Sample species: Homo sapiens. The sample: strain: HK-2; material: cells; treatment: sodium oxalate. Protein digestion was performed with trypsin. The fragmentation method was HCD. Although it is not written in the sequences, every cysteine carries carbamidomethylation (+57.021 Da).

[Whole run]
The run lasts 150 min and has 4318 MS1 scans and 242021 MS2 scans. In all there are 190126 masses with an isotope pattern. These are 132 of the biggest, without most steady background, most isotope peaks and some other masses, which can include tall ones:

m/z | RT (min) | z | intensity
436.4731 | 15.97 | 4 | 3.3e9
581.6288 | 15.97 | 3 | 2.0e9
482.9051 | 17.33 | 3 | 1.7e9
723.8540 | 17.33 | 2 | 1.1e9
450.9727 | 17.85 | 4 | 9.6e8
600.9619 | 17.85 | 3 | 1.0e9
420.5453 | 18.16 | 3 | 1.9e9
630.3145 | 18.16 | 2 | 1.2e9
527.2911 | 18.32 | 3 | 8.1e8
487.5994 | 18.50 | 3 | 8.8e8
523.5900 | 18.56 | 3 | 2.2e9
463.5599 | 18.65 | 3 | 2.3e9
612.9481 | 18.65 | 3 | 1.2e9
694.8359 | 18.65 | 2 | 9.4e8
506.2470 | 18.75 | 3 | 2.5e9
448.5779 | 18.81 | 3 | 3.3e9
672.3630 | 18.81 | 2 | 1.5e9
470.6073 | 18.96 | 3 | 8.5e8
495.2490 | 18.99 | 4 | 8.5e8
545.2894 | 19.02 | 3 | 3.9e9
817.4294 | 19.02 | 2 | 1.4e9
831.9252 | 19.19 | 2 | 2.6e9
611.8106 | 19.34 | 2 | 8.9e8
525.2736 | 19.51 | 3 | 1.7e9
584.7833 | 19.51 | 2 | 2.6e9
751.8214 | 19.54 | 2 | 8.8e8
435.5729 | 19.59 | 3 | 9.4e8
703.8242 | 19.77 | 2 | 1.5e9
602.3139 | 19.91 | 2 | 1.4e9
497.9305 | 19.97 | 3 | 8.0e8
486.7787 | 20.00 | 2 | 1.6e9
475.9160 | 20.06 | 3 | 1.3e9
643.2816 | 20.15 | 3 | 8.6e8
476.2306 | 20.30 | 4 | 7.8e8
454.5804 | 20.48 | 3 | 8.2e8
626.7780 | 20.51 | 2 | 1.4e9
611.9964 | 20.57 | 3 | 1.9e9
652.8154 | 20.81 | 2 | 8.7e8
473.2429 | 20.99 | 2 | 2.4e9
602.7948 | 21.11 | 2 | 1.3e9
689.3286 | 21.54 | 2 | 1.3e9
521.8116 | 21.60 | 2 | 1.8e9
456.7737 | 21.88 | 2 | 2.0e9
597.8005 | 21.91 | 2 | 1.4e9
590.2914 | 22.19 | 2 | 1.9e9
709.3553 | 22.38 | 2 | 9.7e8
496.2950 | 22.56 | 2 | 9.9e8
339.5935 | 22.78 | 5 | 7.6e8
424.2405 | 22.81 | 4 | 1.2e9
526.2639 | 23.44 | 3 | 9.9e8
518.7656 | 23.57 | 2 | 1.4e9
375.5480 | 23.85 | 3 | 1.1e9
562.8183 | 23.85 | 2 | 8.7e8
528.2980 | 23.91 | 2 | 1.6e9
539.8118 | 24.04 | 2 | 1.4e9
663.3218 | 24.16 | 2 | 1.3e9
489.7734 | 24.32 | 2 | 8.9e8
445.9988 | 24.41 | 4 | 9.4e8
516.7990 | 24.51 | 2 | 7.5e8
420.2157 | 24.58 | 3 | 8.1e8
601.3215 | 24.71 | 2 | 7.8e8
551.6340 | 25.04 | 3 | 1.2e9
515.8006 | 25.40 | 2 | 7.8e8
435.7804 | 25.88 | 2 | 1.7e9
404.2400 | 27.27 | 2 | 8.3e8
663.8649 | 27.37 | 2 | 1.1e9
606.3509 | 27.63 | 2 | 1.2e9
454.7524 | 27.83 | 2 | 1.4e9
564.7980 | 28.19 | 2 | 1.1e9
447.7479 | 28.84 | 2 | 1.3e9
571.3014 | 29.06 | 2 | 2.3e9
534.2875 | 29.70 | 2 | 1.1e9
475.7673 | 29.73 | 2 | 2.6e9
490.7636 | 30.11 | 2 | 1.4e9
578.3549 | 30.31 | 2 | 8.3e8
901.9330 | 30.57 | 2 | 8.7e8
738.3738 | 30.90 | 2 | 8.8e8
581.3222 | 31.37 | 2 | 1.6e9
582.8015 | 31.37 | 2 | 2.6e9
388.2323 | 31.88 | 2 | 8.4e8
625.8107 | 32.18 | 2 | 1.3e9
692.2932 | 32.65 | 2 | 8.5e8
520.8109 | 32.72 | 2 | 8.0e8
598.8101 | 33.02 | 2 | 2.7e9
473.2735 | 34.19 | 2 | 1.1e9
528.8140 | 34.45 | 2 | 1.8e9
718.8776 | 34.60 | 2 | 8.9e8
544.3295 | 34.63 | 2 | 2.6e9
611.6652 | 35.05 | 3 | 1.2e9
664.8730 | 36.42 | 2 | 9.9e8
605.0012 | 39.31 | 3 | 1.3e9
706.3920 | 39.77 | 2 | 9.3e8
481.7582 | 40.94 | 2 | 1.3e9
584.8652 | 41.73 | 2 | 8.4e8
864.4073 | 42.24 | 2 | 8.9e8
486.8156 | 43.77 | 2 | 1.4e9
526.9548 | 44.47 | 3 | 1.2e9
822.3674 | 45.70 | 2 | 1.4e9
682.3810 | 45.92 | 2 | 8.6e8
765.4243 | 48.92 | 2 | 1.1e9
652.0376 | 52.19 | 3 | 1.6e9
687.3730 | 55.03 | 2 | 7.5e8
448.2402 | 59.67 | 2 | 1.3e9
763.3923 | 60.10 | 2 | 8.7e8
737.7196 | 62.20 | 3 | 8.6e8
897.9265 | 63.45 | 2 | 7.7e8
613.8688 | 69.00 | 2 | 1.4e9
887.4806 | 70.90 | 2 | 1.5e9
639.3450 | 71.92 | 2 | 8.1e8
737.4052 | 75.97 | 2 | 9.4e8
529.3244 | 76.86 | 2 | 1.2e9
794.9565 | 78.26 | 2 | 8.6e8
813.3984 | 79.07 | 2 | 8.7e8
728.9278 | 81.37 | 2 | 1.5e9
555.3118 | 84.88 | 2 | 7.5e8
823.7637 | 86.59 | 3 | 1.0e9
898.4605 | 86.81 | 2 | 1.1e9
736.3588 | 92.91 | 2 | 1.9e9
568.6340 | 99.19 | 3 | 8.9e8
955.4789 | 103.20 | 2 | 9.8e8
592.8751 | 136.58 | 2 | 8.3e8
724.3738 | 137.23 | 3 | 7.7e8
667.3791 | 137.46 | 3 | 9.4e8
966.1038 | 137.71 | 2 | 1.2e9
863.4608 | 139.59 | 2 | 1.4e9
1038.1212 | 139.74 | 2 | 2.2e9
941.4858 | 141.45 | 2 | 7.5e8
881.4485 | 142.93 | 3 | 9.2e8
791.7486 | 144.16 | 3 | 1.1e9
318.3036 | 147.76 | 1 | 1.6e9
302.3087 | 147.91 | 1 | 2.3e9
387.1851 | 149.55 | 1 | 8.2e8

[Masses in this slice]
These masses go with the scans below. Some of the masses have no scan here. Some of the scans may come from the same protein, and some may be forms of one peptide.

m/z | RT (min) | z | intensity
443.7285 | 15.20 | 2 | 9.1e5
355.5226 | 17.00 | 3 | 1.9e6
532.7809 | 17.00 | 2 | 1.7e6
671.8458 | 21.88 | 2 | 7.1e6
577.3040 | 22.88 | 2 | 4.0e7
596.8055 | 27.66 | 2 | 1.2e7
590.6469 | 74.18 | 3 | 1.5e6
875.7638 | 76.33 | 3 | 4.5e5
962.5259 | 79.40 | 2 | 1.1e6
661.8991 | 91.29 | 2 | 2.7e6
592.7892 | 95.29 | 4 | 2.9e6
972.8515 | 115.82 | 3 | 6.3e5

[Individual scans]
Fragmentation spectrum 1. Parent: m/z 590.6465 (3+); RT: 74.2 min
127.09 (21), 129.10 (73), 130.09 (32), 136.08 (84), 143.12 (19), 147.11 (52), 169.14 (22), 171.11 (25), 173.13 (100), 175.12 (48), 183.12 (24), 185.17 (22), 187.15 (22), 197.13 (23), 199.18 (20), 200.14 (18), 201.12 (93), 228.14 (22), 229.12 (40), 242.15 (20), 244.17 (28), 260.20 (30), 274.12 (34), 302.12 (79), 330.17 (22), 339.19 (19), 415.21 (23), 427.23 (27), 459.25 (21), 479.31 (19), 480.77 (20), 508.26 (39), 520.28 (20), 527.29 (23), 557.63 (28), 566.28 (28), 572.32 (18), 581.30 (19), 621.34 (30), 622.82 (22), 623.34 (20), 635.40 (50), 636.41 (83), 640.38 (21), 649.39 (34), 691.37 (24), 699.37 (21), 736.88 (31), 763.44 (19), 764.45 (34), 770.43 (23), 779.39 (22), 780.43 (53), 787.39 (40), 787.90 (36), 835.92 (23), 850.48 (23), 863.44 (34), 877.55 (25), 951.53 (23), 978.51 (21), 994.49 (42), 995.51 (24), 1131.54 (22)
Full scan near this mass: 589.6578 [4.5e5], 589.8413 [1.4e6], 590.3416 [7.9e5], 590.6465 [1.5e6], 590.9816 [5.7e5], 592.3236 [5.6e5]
Assignment: VPTIDIHMNQIGFER
Confidence: almost certain, 99%
Not ruled out: none close
Peak annotations: y_1+ at 175.12, y_4+ at 508.26, y_5+ at 621.34, y_7+ at 863.44, y_8+ at 994.49, y_9+ at 1131.54, y_9++ at 566.28, y_10++ at 622.82, y_12++ at 736.88, y_13++ at 787.39, y_14++ at 835.92, b_2+ at 197.13, a_2+ at 169.14

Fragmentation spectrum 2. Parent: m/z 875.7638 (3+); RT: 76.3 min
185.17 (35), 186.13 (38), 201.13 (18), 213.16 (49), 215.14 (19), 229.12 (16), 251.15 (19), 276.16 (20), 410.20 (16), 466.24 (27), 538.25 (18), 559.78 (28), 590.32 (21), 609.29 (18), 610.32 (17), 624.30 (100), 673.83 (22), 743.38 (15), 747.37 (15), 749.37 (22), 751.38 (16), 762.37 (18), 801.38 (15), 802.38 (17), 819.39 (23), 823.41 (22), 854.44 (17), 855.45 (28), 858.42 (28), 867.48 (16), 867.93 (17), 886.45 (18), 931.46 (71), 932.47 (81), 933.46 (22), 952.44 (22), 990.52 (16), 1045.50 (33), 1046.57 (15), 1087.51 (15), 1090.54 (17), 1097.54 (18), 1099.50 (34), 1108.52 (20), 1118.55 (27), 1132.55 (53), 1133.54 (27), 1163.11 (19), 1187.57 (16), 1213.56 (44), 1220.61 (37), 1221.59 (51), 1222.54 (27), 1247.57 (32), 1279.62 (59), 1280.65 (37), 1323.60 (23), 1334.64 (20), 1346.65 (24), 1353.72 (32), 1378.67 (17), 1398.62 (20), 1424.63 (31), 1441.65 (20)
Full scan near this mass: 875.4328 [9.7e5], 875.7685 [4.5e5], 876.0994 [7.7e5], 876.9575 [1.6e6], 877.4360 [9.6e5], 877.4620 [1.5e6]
Assignment: TTHLHNDLWEVFSNPEDWKEK
Confidence: highly likely, 90%
Not ruled out: none close
Peak annotations: y_2+ at 276.16, y_4+ at 590.32, y_7+ at 931.46, y_7++ at 466.24, y_8+ at 1045.50, y_9+ at 1132.55, y_10+ at 1279.62, y_11+ at 1378.67, b_7+ at 819.39, b_7++ at 410.20, b_8+ at 932.47, b_9+ at 1118.55, b_9++ at 559.78, b_10+ at 1247.57, b_10++ at 624.30, b_11+ at 1346.65, b_11++ at 673.83, b_12++ at 747.37, b_7-H2O+ at 801.38, b_16-NH3++ at 952.44

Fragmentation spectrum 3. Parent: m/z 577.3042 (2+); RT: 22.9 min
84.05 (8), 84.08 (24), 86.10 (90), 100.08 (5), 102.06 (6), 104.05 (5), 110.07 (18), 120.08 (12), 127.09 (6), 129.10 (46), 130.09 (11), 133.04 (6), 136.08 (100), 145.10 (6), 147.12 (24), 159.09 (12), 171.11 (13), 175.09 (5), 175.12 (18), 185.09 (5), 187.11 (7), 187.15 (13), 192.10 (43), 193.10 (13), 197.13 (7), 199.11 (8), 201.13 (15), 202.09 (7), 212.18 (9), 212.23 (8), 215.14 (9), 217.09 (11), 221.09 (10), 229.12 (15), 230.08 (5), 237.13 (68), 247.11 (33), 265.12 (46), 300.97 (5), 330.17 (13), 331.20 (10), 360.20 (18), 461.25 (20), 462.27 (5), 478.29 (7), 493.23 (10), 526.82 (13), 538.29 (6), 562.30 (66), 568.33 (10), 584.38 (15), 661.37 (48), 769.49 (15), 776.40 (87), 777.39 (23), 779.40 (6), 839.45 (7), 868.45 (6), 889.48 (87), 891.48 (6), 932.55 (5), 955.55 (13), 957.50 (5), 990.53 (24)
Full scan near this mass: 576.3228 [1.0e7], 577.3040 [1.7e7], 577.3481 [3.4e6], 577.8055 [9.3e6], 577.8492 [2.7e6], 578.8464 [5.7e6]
Assignment: YTLDVTTGQR
Confidence: almost certain, 99%
Not ruled out: none close
Peak annotations: y_1+ at 175.12, y_3+ at 360.20, y_4+ at 461.25, y_5+ at 562.30, y_6+ at 661.37, y_7+ at 776.40, y_8+ at 889.48, y_9+ at 990.53, b_2+ at 265.12, b_4+ at 493.23, b_2-H2O+ at 247.11, a_2+ at 237.13, TL-CO internal at 187.15, TL-H2O internal at 197.13, VT internal at 201.13, TL internal at 215.14, LD internal at 229.12, TLD internal at 330.17, immonium Q-NH3 at 84.05, immonium L/I at 86.10, immonium Y at 136.08

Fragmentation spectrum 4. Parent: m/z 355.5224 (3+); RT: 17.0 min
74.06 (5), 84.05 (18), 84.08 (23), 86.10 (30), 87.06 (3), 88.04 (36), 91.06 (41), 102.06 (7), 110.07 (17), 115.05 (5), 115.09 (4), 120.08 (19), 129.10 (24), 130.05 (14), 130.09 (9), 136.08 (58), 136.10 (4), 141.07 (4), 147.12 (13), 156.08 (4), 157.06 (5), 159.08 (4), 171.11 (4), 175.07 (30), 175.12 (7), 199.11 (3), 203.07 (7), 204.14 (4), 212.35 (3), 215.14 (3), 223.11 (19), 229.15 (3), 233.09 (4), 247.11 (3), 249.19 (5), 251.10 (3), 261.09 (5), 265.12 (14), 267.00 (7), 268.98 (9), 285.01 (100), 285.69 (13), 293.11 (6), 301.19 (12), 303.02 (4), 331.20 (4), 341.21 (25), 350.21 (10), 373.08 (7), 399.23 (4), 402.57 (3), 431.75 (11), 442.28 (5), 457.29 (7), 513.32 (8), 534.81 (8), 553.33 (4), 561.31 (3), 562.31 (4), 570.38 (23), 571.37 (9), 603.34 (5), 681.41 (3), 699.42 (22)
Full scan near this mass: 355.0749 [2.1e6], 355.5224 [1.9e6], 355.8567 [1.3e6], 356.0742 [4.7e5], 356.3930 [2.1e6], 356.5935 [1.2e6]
Assignment: DSYEIRPGK
Confidence: almost certain, 99%
Not ruled out: none close
Peak annotations: y_1+ at 147.12, y_1++ at 74.06, y_2+ at 204.14, y_3+ at 301.19, y_4+ at 457.29, y_4++ at 229.15, y_5+ at 570.38, y_5++ at 285.69, y_6+ at 699.42, y_6++ at 350.21, y_7++ at 431.75, b_2+ at 203.07, y_1-H2O+ at 129.10, y_1-NH3+ at 130.09, y_6-H2O+ at 681.41, y_6-H2O++ at 341.21, a_1+ at 88.04, a_2+ at 175.07, immonium E-H2O at 84.05, immonium K-NH3 at 84.08, immonium L/I at 86.10, immonium E at 102.06, immonium Y at 136.08

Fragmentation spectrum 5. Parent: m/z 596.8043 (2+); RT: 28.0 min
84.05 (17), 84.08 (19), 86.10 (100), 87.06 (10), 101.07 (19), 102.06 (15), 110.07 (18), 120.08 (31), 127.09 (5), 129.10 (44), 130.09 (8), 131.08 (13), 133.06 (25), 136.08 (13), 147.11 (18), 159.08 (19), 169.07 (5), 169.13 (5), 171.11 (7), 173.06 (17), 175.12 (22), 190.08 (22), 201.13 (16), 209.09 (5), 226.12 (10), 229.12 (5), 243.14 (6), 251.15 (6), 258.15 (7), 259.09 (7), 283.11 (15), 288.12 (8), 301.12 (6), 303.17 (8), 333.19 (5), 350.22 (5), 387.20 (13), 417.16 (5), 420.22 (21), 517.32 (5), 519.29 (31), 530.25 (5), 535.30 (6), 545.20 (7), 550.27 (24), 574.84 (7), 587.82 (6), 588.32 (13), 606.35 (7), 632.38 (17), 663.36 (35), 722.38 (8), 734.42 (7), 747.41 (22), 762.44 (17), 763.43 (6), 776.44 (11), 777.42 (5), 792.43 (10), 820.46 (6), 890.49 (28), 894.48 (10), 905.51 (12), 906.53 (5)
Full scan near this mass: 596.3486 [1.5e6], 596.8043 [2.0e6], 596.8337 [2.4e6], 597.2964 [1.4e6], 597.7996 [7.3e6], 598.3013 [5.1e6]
Assignment: SAEELIYPDR
Confidence: almost certain, 99%
Not ruled out: none close
Peak annotations: y_1+ at 175.12, y_3+ at 387.20, y_4+ at 550.27, y_5+ at 663.36, y_6+ at 776.44, b_2+ at 159.08, b_3+ at 288.12, b_5+ at 530.25, a_2+ at 131.08, immonium E-H2O at 84.05, immonium L/I at 86.10, immonium E at 102.06, immonium Y at 136.08

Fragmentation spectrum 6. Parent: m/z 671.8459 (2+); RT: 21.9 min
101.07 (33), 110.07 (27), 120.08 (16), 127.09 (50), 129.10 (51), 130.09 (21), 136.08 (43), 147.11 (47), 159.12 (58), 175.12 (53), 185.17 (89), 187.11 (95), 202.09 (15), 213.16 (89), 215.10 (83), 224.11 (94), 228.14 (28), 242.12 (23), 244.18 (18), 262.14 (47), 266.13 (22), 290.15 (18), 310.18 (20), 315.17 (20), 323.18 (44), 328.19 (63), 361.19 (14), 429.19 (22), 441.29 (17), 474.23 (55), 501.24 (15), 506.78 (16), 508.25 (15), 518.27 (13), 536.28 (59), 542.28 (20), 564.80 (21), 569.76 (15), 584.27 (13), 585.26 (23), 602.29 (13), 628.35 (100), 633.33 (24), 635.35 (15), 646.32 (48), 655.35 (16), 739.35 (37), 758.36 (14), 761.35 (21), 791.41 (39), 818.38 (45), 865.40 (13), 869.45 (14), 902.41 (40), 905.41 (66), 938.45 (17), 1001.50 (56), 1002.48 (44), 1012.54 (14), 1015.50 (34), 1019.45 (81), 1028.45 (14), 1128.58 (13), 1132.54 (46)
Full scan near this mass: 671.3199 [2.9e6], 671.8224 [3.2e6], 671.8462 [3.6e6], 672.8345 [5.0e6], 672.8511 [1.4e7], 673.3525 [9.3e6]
Assignment: DVILYHQPDDK
Confidence: almost certain, 99%
Not ruled out: none close
Peak annotations: y_1+ at 147.11, y_2+ at 262.14, y_4+ at 474.23, y_5+ at 602.29, y_6+ at 739.35, y_7+ at 902.41, y_8+ at 1015.50, y_8++ at 508.25, y_9+ at 1128.58, y_9++ at 564.80, b_2+ at 215.10, b_3+ at 328.19, y_1-H2O+ at 129.10, y_1-NH3+ at 130.09, y_5-H2O+ at 584.27, y_5-NH3+ at 585.26, b_3-H2O+ at 310.18, a_2+ at 187.11, YHQ internal at 429.19, LYHQ internal at 542.28, immonium Q at 101.07, immonium H at 110.07, immonium Y at 136.08

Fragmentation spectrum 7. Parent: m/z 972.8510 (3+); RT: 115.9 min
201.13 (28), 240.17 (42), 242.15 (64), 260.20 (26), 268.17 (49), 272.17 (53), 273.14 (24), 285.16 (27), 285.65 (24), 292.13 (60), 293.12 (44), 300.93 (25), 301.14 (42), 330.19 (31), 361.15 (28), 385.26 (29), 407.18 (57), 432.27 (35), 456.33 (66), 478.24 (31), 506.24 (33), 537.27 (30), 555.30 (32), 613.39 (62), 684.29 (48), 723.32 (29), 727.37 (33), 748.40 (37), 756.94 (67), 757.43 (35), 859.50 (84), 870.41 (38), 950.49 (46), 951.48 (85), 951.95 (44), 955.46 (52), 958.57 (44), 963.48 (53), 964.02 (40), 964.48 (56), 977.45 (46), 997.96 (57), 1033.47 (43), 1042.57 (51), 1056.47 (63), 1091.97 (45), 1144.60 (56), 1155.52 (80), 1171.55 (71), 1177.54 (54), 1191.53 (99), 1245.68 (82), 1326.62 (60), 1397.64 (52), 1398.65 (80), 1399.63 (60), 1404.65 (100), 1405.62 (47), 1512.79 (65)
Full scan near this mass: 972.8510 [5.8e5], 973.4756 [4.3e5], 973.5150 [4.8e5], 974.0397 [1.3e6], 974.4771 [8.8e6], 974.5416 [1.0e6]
Assignment: YGGPPPDSVYSGVQPGIGTEVFVGK(carb)IPR
Confidence: about even, 40%
Not ruled out: none close
Peak annotations: y_2+ at 272.17, y_3+ at 385.26, y_5+ at 613.39, y_7+ at 859.50, y_8+ at 958.57, y_11+ at 1245.68, y_14++ at 756.94, b_7+ at 684.29, b_9+ at 870.41, b_10+ at 1033.47, b_12+ at 1177.54, b_14+ at 1404.65, PGI internal at 268.17

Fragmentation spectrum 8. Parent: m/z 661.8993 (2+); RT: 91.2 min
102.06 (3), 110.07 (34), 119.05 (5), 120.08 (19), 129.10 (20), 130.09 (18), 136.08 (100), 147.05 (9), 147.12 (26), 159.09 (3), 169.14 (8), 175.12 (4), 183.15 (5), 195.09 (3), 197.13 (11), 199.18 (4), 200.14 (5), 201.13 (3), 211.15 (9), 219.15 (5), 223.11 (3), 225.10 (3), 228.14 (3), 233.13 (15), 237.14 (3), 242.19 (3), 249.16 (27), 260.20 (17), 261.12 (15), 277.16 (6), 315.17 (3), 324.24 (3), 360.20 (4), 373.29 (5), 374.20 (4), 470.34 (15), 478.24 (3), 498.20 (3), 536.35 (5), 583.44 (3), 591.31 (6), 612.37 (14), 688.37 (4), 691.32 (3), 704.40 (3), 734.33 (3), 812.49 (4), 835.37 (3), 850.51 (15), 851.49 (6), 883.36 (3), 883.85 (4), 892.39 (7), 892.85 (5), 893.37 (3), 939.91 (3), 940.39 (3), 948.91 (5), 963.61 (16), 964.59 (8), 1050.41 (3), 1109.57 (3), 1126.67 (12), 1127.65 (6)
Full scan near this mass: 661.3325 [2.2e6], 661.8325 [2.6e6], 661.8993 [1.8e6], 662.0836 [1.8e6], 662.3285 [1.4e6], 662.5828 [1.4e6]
Assignment: VPYISNIYLIK
Confidence: almost certain, 99%
Not ruled out: none close
Peak annotations: y_1+ at 147.12, y_2+ at 260.20, y_3+ at 373.29, y_4+ at 536.35, y_7+ at 850.51, y_8+ at 963.61, y_9+ at 1126.67, b_2+ at 197.13, b_3+ at 360.20, y_1-H2O+ at 129.10, y_1-NH3+ at 130.09, y_2-H2O+ at 242.19, a_2+ at 169.14, ISN internal at 315.17, YISN internal at 478.24, PYISNI internal at 688.37, immonium Y at 136.08

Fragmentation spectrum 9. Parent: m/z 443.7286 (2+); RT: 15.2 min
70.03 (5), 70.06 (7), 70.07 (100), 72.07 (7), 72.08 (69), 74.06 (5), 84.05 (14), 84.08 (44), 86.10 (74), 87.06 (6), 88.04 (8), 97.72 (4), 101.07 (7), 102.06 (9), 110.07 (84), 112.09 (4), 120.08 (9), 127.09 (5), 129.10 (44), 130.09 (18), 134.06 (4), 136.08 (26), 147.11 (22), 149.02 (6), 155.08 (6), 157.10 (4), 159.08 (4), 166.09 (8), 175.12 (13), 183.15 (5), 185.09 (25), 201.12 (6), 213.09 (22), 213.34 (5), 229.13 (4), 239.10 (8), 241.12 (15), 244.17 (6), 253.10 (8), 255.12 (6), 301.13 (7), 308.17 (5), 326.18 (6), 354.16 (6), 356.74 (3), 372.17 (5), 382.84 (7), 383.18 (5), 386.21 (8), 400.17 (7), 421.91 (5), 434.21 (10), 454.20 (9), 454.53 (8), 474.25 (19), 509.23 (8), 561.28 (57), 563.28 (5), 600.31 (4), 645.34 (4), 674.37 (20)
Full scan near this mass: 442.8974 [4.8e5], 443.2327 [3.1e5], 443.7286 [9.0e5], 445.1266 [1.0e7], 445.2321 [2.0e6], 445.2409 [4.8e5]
Assignment: DPLSGQNR
Confidence: almost certain, 98%
Not ruled out: none close
Peak annotations: y_1+ at 175.12, y_4+ at 474.25, y_5+ at 561.28, y_6+ at 674.37, y_7++ at 386.21, b_2+ at 213.09, b_3+ at 326.18, b_3-H2O+ at 308.17, a_1+ at 88.04, a_2+ at 185.09, immonium P at 70.07, immonium Q-NH3 at 84.05, immonium L/I at 86.10, immonium N at 87.06, immonium Q at 101.07, immonium R-NH3 at 112.09

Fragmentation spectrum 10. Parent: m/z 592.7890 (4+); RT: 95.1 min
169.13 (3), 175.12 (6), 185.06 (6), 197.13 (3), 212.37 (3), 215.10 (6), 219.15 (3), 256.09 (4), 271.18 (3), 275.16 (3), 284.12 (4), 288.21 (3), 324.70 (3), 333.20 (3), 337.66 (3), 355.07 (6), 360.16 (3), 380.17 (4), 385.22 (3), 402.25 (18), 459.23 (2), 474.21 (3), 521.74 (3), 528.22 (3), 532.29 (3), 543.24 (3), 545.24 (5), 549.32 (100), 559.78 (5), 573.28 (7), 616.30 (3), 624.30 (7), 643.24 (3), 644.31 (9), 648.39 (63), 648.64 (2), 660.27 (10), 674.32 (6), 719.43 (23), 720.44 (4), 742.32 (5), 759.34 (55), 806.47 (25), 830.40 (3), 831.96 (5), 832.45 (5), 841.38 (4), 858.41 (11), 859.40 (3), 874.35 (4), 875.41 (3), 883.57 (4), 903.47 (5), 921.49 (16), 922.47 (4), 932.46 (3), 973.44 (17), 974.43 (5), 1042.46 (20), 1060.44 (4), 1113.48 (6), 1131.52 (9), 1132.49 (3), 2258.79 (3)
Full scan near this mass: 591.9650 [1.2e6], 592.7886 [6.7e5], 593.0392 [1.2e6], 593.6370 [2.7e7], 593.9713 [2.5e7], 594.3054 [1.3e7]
Relative to scan 2, the neutral mass is about 257.14 Da lighter. The peaks in common include that scan's b_8+, b_9++ and b_10++. Moved by the same mass, divided by the ion's charge: that scan's y_7+ to 674.32 (y_5+ here), y_7++ to 337.66 (y_5++ here), y_9+ to 875.41 (y_7+ here).
Assignment: TTHLHNDLWEVFSNPEDWK
Confidence: highly likely, 90%
Not ruled out: none close
Peak annotations: y_2+ at 333.20, y_5+ at 674.32, y_5++ at 337.66, y_7+ at 875.41, b_8+ at 932.46, b_9++ at 559.78, b_10++ at 624.30

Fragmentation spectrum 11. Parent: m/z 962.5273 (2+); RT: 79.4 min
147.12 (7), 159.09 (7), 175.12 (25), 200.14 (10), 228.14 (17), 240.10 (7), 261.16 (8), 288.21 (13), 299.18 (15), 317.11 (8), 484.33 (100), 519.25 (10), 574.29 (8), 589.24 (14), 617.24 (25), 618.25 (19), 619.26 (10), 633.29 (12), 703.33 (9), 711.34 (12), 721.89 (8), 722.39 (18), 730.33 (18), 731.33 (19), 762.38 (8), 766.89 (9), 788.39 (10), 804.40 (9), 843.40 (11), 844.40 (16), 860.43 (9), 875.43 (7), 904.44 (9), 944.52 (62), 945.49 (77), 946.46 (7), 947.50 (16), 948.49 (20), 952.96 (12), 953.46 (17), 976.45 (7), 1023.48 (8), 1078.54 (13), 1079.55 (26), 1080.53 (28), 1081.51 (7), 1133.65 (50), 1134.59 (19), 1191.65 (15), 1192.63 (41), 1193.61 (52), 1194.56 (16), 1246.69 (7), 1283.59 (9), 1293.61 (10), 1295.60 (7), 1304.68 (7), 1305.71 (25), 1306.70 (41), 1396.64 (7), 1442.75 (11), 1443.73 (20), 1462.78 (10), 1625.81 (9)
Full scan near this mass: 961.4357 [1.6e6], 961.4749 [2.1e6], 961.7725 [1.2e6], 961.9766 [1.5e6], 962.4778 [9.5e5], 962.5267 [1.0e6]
Assignment: no confident match

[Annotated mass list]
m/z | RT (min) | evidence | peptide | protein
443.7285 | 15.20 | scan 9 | DPLSGQNR | HNRNPR
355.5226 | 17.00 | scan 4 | DSYEIRPGK | HNRNPR
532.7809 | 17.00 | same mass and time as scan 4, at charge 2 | DSYEIRPGK | HNRNPR
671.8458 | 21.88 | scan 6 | DVILYHQPDDK | HNRNPR (or a close relative)
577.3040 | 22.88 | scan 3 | YTLDVTTGQR | HNRNPR (or a close relative)
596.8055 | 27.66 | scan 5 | SAEELIYPDR | PLOD1
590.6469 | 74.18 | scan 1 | VPTIDIHMNQIGFER | PLOD1
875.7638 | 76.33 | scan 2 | TTHLHNDLWEVFSNPEDWKEK | PLOD1
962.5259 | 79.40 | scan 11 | not assigned | -
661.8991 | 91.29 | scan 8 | VPYISNIYLIK | PLOD1
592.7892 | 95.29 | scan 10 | TTHLHNDLWEVFSNPEDWK | PLOD1
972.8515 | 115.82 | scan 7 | YGGPPPDSVYSGVQPGIGTEVFVGK(carb)IPR (only a guess) | HNRNPR, if the peptide is right

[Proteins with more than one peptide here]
- Scans 1, 2, 5, 8 and 10: 5 peptides of Procollagen-lysine,2-oxoglutarate 5-dioxygenase 1 (PLOD1, Q02809). These scans cover residues 127-136, 448-458, 513-533 and 596-610 of its 727 residues.
- Scans 3, 4, 6 and 9: 4 peptides of Heterogeneous nuclear ribonucleoprotein R (HNRNPR, O43390). These scans cover residues 136-145, 199-206, 227-235 and 275-285 of its 633 residues. 2 of the peptides could also come from a close relative. Scan 7 may belong here too.